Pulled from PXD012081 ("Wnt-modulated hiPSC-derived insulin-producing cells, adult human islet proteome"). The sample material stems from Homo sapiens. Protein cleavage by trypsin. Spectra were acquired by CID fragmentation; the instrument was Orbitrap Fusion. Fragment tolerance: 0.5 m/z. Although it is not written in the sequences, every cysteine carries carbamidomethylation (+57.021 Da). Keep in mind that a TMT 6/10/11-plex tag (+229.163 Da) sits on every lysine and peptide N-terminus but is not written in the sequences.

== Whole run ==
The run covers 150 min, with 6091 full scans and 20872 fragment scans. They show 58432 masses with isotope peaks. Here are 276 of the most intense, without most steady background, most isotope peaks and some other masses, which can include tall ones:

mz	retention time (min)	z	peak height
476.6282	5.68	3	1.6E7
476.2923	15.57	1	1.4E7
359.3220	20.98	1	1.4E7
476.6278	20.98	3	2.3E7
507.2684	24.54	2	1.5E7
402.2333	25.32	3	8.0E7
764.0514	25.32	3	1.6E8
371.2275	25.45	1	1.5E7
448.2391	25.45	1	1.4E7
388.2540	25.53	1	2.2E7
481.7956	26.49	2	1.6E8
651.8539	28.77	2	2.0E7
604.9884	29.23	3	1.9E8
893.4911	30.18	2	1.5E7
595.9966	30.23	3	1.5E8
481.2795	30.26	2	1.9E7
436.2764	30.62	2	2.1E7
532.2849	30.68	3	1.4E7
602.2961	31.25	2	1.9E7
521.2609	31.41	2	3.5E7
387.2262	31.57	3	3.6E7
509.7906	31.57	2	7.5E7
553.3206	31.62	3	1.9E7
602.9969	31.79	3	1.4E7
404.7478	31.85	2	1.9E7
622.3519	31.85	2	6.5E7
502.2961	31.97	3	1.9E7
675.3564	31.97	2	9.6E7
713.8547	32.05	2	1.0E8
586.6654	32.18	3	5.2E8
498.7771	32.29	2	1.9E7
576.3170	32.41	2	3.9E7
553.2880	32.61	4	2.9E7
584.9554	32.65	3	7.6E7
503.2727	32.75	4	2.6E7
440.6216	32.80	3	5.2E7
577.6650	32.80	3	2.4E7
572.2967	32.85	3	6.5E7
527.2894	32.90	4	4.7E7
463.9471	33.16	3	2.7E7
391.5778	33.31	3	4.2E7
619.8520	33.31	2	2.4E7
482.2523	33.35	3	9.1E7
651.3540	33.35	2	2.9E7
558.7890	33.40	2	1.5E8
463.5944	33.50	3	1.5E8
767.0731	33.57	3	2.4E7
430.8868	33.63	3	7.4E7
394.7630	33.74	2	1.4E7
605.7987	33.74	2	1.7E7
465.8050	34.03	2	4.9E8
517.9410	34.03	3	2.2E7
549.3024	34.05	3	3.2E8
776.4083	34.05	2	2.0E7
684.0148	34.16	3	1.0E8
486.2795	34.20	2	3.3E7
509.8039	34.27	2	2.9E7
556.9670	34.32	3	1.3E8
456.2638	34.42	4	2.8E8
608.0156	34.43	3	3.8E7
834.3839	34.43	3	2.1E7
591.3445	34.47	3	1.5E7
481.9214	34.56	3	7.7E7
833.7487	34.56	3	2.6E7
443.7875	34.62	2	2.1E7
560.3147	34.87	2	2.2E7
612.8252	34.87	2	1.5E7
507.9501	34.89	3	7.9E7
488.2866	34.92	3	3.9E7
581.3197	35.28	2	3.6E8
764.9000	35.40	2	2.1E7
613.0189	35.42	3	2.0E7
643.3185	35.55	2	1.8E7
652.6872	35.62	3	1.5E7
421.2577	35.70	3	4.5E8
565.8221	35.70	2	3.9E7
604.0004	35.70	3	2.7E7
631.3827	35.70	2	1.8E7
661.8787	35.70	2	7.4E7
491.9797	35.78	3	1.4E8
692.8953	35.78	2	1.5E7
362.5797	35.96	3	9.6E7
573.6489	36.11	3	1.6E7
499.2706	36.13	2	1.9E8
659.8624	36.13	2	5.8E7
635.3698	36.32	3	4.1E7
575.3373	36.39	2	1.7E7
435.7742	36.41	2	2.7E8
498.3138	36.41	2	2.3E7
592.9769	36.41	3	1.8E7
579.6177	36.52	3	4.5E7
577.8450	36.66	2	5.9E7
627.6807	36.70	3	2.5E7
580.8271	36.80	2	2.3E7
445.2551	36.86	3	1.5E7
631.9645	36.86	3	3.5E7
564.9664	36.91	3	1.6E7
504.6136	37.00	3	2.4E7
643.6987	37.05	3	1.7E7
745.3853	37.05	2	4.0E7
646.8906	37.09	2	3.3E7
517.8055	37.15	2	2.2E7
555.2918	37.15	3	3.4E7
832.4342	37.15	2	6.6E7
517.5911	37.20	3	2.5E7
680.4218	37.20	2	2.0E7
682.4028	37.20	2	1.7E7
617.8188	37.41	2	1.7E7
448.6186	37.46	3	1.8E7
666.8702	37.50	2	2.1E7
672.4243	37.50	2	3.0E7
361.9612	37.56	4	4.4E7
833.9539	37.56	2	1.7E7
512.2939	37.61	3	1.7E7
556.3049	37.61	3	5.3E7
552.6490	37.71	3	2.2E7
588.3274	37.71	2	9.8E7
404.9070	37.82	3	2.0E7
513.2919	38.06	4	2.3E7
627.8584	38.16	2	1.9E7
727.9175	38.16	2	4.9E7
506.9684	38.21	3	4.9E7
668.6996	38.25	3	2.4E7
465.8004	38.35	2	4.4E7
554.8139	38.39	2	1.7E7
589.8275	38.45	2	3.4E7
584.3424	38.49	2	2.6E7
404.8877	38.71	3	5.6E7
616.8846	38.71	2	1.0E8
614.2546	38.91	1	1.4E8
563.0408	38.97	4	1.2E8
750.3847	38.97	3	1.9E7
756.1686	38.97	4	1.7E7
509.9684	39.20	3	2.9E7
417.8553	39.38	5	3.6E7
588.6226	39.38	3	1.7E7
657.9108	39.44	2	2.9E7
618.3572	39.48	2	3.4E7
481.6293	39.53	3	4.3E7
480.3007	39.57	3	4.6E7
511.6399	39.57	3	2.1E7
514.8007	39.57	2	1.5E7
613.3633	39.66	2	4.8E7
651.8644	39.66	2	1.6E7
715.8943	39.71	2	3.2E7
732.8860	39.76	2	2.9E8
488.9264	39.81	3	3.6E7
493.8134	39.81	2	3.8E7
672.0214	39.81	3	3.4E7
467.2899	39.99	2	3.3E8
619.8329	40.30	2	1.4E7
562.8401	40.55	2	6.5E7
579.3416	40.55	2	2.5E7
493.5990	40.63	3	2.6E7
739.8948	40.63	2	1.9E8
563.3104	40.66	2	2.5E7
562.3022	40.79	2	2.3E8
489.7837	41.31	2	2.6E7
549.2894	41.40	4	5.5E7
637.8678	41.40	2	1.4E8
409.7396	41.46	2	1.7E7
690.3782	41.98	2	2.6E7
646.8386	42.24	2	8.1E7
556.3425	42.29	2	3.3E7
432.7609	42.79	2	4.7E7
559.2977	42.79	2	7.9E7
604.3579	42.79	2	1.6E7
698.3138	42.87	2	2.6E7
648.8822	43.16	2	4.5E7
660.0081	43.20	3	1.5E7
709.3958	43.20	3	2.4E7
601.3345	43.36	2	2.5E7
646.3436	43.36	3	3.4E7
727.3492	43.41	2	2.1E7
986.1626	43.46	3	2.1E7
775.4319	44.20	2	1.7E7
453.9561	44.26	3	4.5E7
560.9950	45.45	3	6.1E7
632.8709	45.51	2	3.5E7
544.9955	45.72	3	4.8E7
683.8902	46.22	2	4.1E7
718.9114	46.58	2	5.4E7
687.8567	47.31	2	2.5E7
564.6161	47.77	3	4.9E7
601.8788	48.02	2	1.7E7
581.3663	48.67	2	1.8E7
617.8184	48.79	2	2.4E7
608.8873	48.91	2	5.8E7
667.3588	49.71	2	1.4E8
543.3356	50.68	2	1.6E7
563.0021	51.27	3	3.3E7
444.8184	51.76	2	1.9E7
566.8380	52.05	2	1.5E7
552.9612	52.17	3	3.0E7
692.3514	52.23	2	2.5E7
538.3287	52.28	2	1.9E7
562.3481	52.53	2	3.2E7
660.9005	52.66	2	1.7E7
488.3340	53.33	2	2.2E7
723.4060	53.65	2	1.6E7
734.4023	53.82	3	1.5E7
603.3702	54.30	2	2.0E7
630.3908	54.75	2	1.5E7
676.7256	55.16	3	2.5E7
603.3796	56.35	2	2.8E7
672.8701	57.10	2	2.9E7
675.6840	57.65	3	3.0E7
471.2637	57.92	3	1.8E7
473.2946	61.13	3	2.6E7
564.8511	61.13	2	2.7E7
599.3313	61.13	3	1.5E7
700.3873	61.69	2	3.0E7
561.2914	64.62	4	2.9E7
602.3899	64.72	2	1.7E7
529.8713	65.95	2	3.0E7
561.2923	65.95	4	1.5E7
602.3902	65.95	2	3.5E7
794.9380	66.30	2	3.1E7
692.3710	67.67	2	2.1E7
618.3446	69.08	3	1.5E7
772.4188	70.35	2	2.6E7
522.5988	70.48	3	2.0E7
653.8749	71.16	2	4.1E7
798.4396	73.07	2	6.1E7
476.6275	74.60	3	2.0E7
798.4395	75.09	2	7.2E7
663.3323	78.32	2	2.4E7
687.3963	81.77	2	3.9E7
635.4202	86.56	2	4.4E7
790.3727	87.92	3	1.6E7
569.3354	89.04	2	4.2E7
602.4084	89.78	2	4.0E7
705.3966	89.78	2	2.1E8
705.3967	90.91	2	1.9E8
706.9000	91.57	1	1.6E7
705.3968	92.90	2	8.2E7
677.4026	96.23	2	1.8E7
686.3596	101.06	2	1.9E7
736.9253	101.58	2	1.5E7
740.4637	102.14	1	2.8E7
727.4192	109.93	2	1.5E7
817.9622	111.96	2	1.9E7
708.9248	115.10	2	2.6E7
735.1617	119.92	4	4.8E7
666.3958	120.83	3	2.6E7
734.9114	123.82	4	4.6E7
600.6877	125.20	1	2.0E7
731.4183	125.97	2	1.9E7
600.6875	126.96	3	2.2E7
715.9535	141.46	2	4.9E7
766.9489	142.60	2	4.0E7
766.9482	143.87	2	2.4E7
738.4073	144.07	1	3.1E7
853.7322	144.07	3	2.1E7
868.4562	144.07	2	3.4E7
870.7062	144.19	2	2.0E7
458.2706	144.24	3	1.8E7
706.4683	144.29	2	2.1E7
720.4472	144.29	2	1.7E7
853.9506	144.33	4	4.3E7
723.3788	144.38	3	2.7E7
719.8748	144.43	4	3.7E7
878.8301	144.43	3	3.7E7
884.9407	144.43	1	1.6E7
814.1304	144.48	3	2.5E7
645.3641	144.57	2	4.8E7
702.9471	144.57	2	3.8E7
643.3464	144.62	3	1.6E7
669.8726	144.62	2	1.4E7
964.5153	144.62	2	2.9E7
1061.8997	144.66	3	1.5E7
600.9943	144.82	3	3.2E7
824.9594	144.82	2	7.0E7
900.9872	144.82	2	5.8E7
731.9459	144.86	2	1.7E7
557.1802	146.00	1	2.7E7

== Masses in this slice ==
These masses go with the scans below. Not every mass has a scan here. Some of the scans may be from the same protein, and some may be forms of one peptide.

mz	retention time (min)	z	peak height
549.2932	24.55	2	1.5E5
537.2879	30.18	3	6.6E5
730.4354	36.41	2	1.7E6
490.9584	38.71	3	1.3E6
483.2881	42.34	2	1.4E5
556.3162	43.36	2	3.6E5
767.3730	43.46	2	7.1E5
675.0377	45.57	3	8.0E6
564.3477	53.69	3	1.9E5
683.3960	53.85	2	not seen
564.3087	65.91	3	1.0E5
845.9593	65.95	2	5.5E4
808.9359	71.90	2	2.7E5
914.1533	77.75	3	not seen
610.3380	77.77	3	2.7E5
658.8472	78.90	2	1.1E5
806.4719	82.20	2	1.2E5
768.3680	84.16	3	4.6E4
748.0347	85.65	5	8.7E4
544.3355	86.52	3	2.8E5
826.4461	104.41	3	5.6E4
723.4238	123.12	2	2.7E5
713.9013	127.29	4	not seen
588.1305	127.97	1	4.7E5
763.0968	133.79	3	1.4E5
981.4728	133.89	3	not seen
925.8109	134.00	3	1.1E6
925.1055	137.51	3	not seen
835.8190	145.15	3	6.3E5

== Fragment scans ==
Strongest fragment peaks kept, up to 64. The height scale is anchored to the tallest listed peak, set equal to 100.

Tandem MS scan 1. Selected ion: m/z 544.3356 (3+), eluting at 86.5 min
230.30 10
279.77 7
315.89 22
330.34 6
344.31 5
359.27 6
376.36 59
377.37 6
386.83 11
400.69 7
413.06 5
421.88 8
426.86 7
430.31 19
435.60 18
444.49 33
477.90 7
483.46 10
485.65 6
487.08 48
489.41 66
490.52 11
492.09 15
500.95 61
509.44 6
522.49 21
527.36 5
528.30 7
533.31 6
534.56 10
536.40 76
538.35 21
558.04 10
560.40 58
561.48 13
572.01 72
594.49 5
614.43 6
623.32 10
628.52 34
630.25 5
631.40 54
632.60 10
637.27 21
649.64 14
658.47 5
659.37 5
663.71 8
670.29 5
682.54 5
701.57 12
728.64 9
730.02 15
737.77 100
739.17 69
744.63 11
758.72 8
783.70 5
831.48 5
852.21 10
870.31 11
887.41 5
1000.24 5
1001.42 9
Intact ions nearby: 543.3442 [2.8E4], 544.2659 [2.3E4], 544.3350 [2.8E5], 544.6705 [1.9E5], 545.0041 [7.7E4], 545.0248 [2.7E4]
Sequence: ERN[Deamidated]GLSLAALK
Estimated probability: 0.90
Assigned peaks:
536.40 → b8++
572.01 → b9++
489.41 → y2
500.95 → b7++
376.36 → y1
560.40 → y3
631.40 → y4
628.52 → b10++
444.49 → b6++
315.89 → b3++
637.27 → y10++
538.35 → parent-H2O+++
561.48 → y3 isotope
744.63 → y5
490.52 → y2 isotope
400.69 → b5++
377.37 → y1 isotope
614.43 → y4-NH3
670.29 → b4-NH3
887.41 → b6
831.48 → y6
630.25 → b3
344.31 → b4++

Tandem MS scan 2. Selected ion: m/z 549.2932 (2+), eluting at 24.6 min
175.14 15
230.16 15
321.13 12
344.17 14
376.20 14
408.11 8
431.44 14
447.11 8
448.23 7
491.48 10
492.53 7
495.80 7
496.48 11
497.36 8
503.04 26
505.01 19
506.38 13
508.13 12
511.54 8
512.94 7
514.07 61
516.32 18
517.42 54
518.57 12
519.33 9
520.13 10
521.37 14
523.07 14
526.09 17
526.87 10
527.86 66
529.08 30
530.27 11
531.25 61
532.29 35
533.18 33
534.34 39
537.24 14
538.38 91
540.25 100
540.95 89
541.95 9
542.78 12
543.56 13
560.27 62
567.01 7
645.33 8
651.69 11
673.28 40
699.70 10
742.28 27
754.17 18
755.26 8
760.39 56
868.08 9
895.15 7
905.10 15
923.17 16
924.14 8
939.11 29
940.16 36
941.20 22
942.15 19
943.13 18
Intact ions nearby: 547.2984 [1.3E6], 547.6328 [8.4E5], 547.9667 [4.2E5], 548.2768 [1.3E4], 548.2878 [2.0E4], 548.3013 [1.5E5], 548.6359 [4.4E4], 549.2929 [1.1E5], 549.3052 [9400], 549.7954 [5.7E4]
Sequence: NSELSYR
Estimated probability: 0.99
Assigned peaks:
540.25 → parent-H2O++
538.38 → y4
560.27 → b3
760.39 → b5
673.28 → b4
742.28 → b5-H2O
754.17 → y6
175.14 → y1
431.44 → b2
344.17 → b1
321.13 → y2-NH3
408.11 → y3-NH3
755.26 → y6 isotope

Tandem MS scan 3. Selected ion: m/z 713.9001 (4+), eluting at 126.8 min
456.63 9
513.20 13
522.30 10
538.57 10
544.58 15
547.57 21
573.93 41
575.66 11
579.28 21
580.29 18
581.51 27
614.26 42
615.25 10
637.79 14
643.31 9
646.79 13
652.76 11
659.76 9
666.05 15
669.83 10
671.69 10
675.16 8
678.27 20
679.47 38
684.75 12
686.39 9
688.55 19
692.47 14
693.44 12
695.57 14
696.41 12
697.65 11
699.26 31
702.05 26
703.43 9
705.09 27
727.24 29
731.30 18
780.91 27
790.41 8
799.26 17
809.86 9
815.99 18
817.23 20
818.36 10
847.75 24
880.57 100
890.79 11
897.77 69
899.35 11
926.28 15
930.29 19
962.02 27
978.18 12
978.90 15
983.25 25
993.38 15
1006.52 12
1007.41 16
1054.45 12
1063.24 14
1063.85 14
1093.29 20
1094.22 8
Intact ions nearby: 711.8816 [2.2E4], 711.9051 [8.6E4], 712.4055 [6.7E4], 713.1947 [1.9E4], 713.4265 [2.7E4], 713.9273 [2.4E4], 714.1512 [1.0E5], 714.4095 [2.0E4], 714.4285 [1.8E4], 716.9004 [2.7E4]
Sequence: IWNSSLQTNKEPVGILTSNHR
Estimated probability: 0.99
Assigned peaks:
880.57 → b11++
897.77 → y14++
614.26 → y5
679.47 → y16+++
727.24 → y6
962.02 → y15++
817.23 → b5
930.29 → b6
815.99 → b10++
799.26 → b5-H2O
513.20 → y4
818.36 → b5 isotope
643.31 → b3
790.41 → y12++

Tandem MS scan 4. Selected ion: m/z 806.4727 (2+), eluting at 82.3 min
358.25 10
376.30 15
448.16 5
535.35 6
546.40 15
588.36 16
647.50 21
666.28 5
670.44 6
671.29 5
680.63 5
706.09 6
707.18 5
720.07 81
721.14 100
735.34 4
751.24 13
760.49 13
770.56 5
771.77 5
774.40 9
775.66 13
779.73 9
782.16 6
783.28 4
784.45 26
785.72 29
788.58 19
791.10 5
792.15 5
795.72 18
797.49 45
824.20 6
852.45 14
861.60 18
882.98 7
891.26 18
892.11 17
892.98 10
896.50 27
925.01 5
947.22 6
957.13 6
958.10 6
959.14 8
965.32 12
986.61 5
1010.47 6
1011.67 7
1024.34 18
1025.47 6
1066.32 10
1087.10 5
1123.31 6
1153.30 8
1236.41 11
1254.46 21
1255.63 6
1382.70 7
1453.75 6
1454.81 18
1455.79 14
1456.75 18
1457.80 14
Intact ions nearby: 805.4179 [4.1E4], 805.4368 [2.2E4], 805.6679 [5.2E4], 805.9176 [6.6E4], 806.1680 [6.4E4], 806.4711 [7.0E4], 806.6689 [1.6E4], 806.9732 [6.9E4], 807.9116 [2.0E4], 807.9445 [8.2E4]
Sequence: QTEYTLTGLK
Estimated probability: 0.99
Assigned peaks:
797.49 → parent-H2O++
647.50 → y4
861.60 → y6
588.36 → b3
546.40 → y3
376.30 → y1
852.45 → b5
760.49 → y5
358.25 → b1

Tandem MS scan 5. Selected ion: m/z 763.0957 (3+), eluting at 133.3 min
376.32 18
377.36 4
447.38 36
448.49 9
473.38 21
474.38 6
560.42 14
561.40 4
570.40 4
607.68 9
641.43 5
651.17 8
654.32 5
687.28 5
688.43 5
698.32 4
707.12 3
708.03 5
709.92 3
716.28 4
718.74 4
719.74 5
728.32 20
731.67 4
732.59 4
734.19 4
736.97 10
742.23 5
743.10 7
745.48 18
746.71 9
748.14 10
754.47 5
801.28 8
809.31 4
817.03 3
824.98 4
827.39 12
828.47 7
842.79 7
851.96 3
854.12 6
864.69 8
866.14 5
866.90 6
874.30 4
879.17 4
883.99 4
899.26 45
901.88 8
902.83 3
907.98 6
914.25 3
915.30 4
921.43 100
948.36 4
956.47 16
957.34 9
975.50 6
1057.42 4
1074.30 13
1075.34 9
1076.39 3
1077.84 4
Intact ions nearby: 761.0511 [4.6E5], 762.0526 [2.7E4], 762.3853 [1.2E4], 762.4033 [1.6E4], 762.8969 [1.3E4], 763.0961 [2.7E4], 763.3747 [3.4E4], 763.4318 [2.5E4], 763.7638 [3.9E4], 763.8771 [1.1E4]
Sequence: QLVASVSCPELEGQIAK
Estimated probability: 0.99
Assigned peaks:
921.43 → b15++
447.38 → y2
728.32 → b5
376.32 → y1
745.48 → y5
956.47 → b16++ or y16-H2O++
560.42 → y3
827.39 → b6
607.68 → y9++
448.49 → y2 isotope
828.47 → b6 isotope
641.43 → b4
688.43 → y4
570.40 → b3
377.36 → y1 isotope
561.40 → y3 isotope

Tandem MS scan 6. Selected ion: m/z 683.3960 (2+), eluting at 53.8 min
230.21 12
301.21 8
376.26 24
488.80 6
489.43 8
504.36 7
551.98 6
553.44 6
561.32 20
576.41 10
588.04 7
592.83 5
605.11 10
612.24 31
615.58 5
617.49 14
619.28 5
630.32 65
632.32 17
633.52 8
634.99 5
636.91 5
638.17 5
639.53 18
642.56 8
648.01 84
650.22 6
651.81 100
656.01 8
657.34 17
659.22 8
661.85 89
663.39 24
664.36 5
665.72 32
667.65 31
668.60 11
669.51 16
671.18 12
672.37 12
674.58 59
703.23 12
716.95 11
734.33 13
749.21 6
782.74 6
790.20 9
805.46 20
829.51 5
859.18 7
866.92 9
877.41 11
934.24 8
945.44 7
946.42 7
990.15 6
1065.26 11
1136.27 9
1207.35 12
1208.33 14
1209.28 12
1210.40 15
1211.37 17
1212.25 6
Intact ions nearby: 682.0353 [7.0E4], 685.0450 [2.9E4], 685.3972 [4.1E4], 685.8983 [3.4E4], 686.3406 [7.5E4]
Sequence: AMEAASSLK
Estimated probability: 0.99
Assigned peaks:
674.58 → parent-H2O++
663.39 → y4
376.26 → y1
561.32 → b3
805.46 → y6
632.32 → b4
734.33 → y5
703.23 → b5
877.41 → b7
576.41 → y3
489.43 → y2
301.21 → b1
633.52 → b4 isotope
664.36 → y4 isotope

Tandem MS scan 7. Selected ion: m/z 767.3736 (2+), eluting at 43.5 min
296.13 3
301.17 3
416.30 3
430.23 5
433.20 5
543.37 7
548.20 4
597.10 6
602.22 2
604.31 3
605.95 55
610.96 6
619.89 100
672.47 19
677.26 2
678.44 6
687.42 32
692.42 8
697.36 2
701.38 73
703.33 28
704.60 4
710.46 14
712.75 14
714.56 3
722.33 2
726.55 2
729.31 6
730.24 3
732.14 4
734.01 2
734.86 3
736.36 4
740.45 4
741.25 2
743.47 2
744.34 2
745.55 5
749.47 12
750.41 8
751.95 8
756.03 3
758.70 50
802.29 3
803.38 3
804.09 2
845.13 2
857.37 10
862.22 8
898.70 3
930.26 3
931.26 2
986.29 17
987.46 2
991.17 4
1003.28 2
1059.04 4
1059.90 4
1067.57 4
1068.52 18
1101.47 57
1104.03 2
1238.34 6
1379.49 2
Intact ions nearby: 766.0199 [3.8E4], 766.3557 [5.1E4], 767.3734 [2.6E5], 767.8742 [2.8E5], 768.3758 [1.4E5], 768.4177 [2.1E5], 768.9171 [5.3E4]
Sequence: unknown

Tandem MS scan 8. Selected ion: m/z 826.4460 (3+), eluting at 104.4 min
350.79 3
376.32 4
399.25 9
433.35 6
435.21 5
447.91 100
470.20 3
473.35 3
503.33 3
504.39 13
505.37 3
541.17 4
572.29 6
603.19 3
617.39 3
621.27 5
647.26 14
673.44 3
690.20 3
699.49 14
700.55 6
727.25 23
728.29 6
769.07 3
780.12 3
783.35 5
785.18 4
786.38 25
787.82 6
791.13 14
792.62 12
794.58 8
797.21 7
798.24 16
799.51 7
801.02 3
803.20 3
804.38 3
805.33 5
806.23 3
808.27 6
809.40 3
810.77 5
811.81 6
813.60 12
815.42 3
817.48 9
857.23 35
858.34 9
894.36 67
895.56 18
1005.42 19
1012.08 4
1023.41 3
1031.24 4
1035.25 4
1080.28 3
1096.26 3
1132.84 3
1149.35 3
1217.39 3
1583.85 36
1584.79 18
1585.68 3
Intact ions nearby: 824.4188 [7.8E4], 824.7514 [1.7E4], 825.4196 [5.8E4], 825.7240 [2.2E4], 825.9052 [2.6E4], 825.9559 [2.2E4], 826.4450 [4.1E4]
Sequence: DGAVTLAPAADDAGEPPPVAGK
Estimated probability: 0.99
Assigned peaks:
447.91 → y7++
894.36 → y7
1583.85 → b15
857.23 → b7
786.38 → b6
727.25 → y13++
1005.42 → y8-H2O
1584.79 → b15 isotope
699.49 → b13++
504.39 → y3
792.62 → b15++
858.34 → b7 isotope
399.25 → y6++
433.35 → y2
572.29 → b4
783.35 → b15-H2O++
810.77 → y15++
376.32 → y1
603.19 → y4
350.79 → y5++
473.35 → b3
673.44 → b5
505.37 → y3 isotope

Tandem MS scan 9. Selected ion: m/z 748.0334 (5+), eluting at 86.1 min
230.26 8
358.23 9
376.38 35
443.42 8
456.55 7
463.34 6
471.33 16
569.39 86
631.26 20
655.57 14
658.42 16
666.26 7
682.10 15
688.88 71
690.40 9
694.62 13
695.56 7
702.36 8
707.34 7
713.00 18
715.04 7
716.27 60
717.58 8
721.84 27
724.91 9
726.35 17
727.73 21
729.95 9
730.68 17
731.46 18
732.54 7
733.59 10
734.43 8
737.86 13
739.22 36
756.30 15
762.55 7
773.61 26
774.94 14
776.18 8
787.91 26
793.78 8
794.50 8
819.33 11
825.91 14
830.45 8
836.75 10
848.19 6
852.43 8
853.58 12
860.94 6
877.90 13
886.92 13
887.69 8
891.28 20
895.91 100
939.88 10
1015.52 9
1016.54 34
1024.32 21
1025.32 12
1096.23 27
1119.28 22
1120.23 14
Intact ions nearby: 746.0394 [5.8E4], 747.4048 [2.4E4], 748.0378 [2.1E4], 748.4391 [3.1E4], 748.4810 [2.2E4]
Sequence: no reliable match

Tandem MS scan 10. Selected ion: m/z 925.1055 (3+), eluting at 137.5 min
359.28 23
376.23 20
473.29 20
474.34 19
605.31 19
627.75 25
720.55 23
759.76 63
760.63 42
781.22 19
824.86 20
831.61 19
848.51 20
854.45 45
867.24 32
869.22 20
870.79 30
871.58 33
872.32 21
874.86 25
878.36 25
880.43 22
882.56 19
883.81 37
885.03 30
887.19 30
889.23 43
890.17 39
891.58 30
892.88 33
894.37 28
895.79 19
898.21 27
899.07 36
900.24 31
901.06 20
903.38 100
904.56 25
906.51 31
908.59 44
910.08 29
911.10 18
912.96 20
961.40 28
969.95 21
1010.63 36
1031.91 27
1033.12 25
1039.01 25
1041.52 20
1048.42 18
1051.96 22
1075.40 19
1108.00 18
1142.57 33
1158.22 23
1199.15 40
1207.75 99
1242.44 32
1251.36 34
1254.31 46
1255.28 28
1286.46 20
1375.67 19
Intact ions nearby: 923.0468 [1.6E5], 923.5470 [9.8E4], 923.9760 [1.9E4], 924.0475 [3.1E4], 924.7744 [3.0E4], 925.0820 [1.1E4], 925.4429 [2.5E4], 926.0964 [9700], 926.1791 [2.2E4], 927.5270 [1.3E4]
Sequence: DHIWSQEEPQNM[Oxidation]GPWSFVSPR selected as M+1
Estimated probability: 0.70
Lower-ranked matches: DHIWSQEEPQNMGP[Oxidation]WSFVSPR selected as M+1, probability 0.10; DHIWSQEEP[Oxidation]QNMGPWSFVSPR selected as M+1, probability 0.10; DHIWSQEEPQN[Deamidated]M[Oxidation]GPWSFVSPR, probability 0.05
Assigned peaks (best match):
1207.75 → b18++
759.76 → y13++
889.23 → y15++
1251.36 → b19++
870.79 → b12++
627.75 → b8++
878.36 → y7
1158.22 → b17++
359.28 → y3
824.86 → y14++
781.22 → b4
605.31 → y5

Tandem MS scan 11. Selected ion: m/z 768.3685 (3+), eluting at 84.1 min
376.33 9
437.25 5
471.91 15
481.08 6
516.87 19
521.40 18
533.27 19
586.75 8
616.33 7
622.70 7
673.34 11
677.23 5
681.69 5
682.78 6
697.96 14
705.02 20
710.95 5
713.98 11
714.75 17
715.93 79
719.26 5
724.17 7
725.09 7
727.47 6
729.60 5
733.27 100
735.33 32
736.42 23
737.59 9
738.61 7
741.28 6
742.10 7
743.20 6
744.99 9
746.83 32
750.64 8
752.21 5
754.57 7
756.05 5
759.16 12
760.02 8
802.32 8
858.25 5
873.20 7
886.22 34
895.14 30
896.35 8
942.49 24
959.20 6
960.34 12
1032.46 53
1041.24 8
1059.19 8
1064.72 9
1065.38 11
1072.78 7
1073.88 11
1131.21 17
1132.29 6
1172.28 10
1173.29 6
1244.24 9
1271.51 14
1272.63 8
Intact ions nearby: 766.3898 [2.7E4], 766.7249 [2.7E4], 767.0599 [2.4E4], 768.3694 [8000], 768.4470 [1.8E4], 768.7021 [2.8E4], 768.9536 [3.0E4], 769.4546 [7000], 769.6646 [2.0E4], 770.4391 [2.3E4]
Sequence: AVSEEGASVLVHCSDGWDR
Estimated probability: 0.99
Assigned peaks:
715.93 → y12++
1032.46 → y8
886.22 → b15++
735.33 → y6
895.14 → y7
705.02 → b12++
533.27 → y4
516.87 → y8++
521.40 → b9-H2O++
1131.21 → y9
1271.51 → b11
960.34 → b8
1065.38 → b18++
1244.24 → y10
1272.63 → b11 isotope
586.75 → b10++
802.32 → b6
616.33 → b4
622.70 → y10++
873.20 → b7
1132.29 → y9 isotope

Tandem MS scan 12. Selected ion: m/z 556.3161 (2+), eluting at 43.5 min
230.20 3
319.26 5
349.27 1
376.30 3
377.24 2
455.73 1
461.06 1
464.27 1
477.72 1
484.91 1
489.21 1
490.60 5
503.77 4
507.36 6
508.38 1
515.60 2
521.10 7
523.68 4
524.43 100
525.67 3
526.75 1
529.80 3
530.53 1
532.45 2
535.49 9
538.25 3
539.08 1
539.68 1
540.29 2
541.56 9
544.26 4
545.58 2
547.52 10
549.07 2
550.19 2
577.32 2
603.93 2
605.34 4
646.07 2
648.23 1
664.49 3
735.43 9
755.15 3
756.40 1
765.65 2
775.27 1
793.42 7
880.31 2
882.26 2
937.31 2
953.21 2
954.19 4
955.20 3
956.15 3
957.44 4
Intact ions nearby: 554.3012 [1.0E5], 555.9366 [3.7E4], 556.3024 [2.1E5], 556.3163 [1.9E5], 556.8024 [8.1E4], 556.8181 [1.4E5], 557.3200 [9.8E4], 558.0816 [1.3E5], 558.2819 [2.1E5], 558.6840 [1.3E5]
Sequence: M[Oxidation]LSRFGR
Estimated probability: 0.90
Assigned peaks:
547.52 → parent-H2O++
535.49 → y4
735.43 → y6
490.60 → b2
577.32 → b3

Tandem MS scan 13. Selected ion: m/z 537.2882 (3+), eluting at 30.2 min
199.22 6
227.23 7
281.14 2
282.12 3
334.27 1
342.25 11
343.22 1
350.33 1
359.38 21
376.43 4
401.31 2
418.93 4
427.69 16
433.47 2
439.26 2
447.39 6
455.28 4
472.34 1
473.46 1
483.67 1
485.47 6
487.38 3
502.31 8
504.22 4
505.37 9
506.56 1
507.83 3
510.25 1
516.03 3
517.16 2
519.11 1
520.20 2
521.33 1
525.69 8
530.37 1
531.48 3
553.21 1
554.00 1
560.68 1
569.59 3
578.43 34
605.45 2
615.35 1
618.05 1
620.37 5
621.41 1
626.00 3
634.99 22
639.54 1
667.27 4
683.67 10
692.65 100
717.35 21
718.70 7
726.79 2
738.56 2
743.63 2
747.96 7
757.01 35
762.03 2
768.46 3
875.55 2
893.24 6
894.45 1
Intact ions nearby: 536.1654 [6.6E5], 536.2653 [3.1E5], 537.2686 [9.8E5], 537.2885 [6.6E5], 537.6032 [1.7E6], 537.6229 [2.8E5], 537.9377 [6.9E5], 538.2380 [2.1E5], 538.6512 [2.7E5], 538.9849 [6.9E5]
Sequence: GSIQQVTHEPER
Estimated probability: 0.85
Assigned peaks:
667.27 → y5
768.46 → y6
487.38 → b3
605.45 → b9++
401.31 → y3

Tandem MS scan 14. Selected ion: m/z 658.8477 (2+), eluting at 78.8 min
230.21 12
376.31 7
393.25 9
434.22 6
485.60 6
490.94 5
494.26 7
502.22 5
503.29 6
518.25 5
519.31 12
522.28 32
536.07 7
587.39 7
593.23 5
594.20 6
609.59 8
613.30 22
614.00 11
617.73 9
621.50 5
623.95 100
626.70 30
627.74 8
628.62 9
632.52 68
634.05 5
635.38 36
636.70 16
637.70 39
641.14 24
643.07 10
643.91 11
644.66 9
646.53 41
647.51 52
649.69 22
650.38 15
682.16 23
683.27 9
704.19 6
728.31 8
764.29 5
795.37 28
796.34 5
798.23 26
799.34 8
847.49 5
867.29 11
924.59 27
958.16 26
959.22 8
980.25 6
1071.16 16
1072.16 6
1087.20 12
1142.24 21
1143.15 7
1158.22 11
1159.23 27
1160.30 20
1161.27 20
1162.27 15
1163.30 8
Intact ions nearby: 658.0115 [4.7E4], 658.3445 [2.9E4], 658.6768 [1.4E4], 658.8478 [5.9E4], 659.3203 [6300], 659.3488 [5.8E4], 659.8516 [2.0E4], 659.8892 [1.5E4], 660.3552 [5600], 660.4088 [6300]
Sequence: YELYCLAR
Estimated probability: 0.99
Assigned peaks:
635.38 → b3
522.28 → b2
795.37 → y6
924.59 → y7
958.16 → b5
798.23 → b4
682.16 → y5
649.69 → parent-H2O++
519.31 → y4
393.25 → b1
683.27 → y5 isotope
799.34 → b4 isotope
959.22 → b5 isotope
494.26 → a2
796.34 → y6 isotope
502.22 → y4-NH3

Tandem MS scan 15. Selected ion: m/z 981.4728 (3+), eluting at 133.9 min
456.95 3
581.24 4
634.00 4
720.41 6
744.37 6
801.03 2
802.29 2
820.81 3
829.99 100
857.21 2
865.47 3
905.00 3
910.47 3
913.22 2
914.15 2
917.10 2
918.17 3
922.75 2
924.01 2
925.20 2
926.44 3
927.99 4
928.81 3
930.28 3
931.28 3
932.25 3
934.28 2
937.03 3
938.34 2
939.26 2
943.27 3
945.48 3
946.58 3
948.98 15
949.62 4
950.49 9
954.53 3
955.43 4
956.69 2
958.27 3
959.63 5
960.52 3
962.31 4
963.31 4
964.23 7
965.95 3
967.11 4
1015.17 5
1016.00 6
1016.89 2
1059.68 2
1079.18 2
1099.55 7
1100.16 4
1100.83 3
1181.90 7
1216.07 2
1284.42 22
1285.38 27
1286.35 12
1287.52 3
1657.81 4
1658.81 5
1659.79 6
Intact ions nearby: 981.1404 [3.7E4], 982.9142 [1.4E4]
Sequence: IQEADNDPTAPPYDSIQ[Deamidated]IYGYEGR
Estimated probability: 0.45
Assigned peaks:
829.99 → y14++
1284.42 → b10 or y11-NH3
1099.55 → y9
744.37 → y6
1659.79 → y14 isotope
1658.81 → y14
581.24 → y5
1100.16 → b18++
865.47 → y15++
1079.18 → y19++

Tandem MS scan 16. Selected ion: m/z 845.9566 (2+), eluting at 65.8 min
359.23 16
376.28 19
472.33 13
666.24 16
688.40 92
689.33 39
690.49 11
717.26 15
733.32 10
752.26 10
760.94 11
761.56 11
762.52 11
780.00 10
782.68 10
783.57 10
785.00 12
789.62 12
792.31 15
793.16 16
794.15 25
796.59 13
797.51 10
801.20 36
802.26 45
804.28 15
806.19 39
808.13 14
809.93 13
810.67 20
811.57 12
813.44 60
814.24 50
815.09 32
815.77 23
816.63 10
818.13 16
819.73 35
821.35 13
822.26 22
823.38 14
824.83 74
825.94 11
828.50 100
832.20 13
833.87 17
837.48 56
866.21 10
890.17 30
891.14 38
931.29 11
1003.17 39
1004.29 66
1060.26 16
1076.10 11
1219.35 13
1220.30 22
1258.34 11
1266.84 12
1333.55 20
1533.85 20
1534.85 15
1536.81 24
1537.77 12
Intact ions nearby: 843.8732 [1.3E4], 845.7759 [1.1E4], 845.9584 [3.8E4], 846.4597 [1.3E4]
Sequence: ELCEELPSQK
Estimated probability: 0.99
Assigned peaks:
688.40 → y4
689.33 → y4 isotope
1003.17 → b6
801.20 → y5
890.17 → b5
376.28 → y1
359.23 → b1 or y1-NH3
1219.35 → y8
472.33 → b2
760.94 → b4
733.32 → a4

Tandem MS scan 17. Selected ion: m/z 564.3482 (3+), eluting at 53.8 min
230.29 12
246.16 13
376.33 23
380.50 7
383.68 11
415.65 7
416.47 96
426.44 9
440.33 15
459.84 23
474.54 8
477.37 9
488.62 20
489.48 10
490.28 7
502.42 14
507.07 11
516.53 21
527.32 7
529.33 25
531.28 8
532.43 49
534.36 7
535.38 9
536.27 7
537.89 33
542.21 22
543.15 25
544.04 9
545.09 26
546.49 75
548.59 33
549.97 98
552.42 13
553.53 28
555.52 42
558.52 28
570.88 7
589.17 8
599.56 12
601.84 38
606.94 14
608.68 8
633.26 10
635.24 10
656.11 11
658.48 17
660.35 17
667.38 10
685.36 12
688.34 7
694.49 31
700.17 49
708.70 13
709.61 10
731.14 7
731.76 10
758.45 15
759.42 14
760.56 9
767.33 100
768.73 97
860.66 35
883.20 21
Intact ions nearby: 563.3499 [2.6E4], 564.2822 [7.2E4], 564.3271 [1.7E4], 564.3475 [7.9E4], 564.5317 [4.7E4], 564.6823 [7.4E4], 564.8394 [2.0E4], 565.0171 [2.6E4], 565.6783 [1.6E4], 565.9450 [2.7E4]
Sequence: EKDSLGNLK
Estimated probability: 0.99
Assigned peaks:
416.47 → b3++
601.84 → b7++
860.66 → y6
558.52 → parent-H2O+++
545.09 → b6++
459.84 → b4++
376.33 → y1
516.53 → b5++
488.62 → y7++
660.35 → y4
688.34 → a2

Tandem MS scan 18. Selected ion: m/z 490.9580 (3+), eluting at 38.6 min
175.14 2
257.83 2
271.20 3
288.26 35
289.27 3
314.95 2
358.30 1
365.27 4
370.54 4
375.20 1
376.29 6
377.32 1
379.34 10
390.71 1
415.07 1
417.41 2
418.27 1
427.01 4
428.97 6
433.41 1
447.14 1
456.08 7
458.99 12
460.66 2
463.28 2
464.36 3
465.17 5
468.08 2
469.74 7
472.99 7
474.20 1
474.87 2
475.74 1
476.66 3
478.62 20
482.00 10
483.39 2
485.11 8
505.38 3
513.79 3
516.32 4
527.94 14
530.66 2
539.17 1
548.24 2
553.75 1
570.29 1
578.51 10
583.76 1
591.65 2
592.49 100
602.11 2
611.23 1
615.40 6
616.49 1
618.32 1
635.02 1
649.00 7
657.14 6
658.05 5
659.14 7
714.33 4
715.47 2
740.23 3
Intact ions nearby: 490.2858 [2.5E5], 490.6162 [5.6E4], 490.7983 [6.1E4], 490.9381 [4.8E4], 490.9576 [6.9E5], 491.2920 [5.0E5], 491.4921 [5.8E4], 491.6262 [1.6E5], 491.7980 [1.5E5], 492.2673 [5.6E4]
Sequence: QRNEVVVELR
Estimated probability: 0.99
Assigned peaks:
592.49 → b8++
288.26 → y2
478.62 → b6++
527.94 → b7++
379.34 → b4++
649.00 → b9++
428.97 → b5++
615.40 → y5
714.33 → y6
516.32 → y4
271.20 → y2-NH3
175.14 → y1
715.47 → y6 isotope
616.49 → y5 isotope

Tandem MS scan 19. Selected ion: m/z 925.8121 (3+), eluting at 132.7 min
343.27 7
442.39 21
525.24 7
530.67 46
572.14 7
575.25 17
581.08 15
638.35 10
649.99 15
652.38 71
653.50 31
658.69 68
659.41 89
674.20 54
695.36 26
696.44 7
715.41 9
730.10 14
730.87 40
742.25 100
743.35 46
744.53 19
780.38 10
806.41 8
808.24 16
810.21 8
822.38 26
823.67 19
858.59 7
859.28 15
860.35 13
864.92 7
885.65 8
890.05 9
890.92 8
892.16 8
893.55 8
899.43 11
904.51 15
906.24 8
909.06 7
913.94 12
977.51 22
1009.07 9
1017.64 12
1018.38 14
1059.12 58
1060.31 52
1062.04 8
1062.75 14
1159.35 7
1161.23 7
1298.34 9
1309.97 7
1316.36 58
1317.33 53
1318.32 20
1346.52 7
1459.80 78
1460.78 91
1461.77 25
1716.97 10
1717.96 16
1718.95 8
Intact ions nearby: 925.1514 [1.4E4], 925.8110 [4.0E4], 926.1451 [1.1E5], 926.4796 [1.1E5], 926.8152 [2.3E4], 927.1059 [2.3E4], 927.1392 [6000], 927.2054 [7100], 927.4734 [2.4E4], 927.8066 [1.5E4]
Sequence: IVPLP[Oxidation]GPP[Oxidation]GAEGLP[Oxidation]GSP[Oxidation]GFP[Oxidation]GPQGDR
Estimated probability: 0.35
Assigned peaks:
742.25 → y7
1459.80 → b13
652.38 → b4
658.69 → y13++
1059.12 → y10
1316.36 → y13
1317.33 → y13 isotope
530.67 → y10++
743.35 → y7 isotope
730.87 → b13++
653.50 → b4 isotope
822.38 → b6
977.51 → y20++
442.39 → b2
808.24 → y16++
859.28 → b16++
649.99 → y13-H2O++
1062.75 → y22++
1017.64 → b19++
1716.97 → b16
715.41 → y14++
806.41 → b15-H2O++
1346.52 → b12
572.14 → y5
343.27 → b1

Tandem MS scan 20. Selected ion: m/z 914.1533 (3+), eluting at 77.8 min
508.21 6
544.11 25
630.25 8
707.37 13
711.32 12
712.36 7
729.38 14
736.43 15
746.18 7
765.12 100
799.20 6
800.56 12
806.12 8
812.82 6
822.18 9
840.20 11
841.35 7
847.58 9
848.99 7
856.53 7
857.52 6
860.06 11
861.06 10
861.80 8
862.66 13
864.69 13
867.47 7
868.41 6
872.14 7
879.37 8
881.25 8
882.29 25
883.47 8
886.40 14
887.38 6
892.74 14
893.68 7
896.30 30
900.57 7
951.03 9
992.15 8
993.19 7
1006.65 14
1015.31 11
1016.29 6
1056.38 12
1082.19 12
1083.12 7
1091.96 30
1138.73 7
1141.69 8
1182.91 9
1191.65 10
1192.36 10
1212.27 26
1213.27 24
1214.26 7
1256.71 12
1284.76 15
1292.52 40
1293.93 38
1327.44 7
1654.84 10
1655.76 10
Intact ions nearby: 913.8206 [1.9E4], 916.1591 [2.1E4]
Sequence: ETVAVKPTEN[Deamidated]NEEEFTSK
Estimated probability: 0.80
Lower-ranked matches: ETVAVKPTENN[Deamidated]EEEFTSK, probability 0.20
Too few site-determining ions to place the modification firmly.
Assigned peaks (best match):
765.12 → b10++
1091.96 → y15++
1212.27 → y8
544.11 → b6++
1213.27 → y8 isotope
1284.76 → b8
729.38 → b5
1006.65 → y13++ or b14-H2O++
886.40 → b12++
707.37 → b9++
1056.38 → y14++
1256.71 → a8
711.32 → y4
840.20 → y5
1015.31 → b14++
1655.76 → y12 isotope
1654.84 → y12
1191.65 → y17++
822.18 → b11++
951.03 → b13++
630.25 → b4
1327.44 → y9
712.36 → y4 isotope
841.35 → y5 isotope
812.82 → b11-H2O++

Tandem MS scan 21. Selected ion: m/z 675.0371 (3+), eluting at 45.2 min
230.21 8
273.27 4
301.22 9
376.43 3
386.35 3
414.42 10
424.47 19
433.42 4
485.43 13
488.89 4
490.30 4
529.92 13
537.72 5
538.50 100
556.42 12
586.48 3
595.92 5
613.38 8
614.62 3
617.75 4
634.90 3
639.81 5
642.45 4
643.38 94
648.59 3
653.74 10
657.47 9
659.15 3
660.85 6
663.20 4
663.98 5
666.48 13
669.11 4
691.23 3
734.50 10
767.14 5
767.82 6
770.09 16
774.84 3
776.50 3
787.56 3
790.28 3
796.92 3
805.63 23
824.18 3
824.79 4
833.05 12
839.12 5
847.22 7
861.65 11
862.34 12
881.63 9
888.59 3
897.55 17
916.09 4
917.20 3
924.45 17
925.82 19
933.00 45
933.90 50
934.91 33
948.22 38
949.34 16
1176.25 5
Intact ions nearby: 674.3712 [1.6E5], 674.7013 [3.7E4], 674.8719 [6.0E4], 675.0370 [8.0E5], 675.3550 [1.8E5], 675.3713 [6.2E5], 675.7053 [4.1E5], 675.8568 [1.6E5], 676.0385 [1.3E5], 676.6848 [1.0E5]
Sequence: ALAAGGYDVEKNNSR
Estimated probability: 0.99
Assigned peaks:
538.50 → y7++
805.63 → y13++
424.47 → y5++
770.09 → y12++
485.43 → b3
862.34 → y14++
556.42 → b4
414.42 → b2
734.50 → y11++
881.63 → b13++
301.22 → b1
613.38 → b5
595.92 → y8++
273.27 → a1
824.79 → b12++
488.89 → y6++
490.30 → y4
386.35 → a2
376.43 → y3

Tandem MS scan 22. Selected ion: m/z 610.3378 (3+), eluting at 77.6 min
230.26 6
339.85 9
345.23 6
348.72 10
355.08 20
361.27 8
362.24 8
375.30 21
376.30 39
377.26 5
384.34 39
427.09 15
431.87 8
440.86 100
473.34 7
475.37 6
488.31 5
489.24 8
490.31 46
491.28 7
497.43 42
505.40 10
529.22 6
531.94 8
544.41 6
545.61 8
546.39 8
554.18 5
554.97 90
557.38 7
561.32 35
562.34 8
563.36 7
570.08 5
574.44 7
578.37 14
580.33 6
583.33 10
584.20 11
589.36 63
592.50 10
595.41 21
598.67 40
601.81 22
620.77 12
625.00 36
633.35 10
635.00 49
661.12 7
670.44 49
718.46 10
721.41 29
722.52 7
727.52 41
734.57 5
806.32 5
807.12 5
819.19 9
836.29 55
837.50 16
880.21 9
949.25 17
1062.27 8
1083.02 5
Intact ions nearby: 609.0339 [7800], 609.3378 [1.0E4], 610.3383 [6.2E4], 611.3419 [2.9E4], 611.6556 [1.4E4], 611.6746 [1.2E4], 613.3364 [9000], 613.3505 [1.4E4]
Sequence: DIHTALLDCANK
Estimated probability: 0.99
Assigned peaks:
440.86 → b6++
554.97 → b8++
836.29 → y5
670.44 → b10++
635.00 → b9++
490.31 → y2
497.43 → b7++
727.52 → b11++
384.34 → b5++
376.30 → y1
561.32 → y3
721.41 → y4
595.41 → b3
718.46 → b11-H2O++
348.72 → b4++
562.34 → y3 isotope
531.94 → y7++
431.87 → b6-H2O++
361.27 → y4++
491.28 → y2 isotope
473.34 → y2-NH3
722.52 → y4 isotope
544.41 → y3-NH3
475.37 → y6++
345.23 → b1
488.31 → b7-H2O++
377.26 → y1 isotope

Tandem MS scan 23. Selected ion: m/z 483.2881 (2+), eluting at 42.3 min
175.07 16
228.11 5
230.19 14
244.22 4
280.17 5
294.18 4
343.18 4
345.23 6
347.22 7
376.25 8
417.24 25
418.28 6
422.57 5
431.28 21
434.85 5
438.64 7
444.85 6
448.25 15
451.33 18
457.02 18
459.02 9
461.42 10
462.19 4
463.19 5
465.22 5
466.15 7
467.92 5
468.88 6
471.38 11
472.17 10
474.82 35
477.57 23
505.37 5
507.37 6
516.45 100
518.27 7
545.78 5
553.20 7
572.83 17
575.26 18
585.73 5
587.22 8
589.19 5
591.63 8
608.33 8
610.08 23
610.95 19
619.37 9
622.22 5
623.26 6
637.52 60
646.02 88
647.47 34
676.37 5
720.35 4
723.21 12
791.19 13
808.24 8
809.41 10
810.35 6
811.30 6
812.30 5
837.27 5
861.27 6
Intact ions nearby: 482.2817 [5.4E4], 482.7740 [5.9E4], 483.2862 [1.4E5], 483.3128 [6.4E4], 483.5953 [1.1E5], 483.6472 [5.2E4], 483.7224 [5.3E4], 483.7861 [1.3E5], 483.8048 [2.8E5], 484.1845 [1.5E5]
Sequence: no confident match

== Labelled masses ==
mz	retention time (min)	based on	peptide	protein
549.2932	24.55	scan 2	NSELSYR	SGSM3
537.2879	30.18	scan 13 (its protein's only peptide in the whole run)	GSIQQVTHEPER	METRNL (rests on one peptide)
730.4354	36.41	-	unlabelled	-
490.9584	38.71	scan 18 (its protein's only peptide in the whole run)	QRNEVVVELR	KPNA4 (rests on one peptide)
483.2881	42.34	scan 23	unlabelled	-
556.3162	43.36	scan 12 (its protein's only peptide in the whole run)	M[Oxidation]LSRFGR	CER1 (rests on one peptide)
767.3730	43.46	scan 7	unlabelled	-
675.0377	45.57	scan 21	ALAAGGYDVEKNNSR	H1-5
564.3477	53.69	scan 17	EKDSLGNLK	SYNE2
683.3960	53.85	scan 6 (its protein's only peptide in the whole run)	AMEAASSLK	NSD2 (rests on one peptide)
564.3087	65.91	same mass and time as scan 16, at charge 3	ELCEELPSQK	SYNE2
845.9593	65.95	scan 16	ELCEELPSQK	SYNE2
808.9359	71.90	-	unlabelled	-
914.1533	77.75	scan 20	ETVAVKPTEN[Deamidated]NEEEFTSK (site uncertain)	EIF5B
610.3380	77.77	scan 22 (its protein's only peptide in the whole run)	DIHTALLDCANK	MED29 (rests on one peptide)
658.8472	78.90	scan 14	YELYCLAR	KTI12
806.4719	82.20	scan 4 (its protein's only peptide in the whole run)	QTEYTLTGLK	FSD1 (rests on one peptide)
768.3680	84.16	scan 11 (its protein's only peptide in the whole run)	AVSEEGASVLVHCSDGWDR	MTMR7 (rests on one peptide)
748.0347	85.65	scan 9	unlabelled	-
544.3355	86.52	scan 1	ERN[Deamidated]GLSLAALK	H1-5
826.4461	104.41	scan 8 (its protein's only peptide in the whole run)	DGAVTLAPAADDAGEPPPVAGK	SPIRE1 (rests on one peptide)
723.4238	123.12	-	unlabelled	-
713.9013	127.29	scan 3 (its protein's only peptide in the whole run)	IWNSSLQTNKEPVGILTSNHR	CRAT (rests on one peptide)
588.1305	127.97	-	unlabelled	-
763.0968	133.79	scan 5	QLVASVSCPELEGQIAK	SYNE2
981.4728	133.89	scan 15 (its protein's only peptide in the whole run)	IQEADNDPTAPPYDSIQ[Deamidated]IYGYEGR (only a guess)	CDH11, if the peptide is right (rests on one peptide)
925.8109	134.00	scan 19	IVPLP[Oxidation]GPP[Oxidation]GAEGLP[Oxidation]GSP[Oxidation]GFP[Oxidation]GPQGDR (only a guess)	COL4A1, if the peptide is right
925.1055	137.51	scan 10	DHIWSQEEPQNM[Oxidation]GPWSFVSPR selected as M+1 (modification uncertain)	DHTKD1
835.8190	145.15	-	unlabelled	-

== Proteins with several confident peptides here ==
- Scans 1 and 21: 2 peptides of Histone H1.5 (H1-5, P16401). These scans cover residues 56-66 and 68-82 of its 226 residues.
- Scans 5, 16 and 17: 3 peptides of Nesprin-2 (SYNE2, Q8WXH0). These scans cover residues 1001-1010, 2570-2578 and 4904-4920 of its 6885 residues.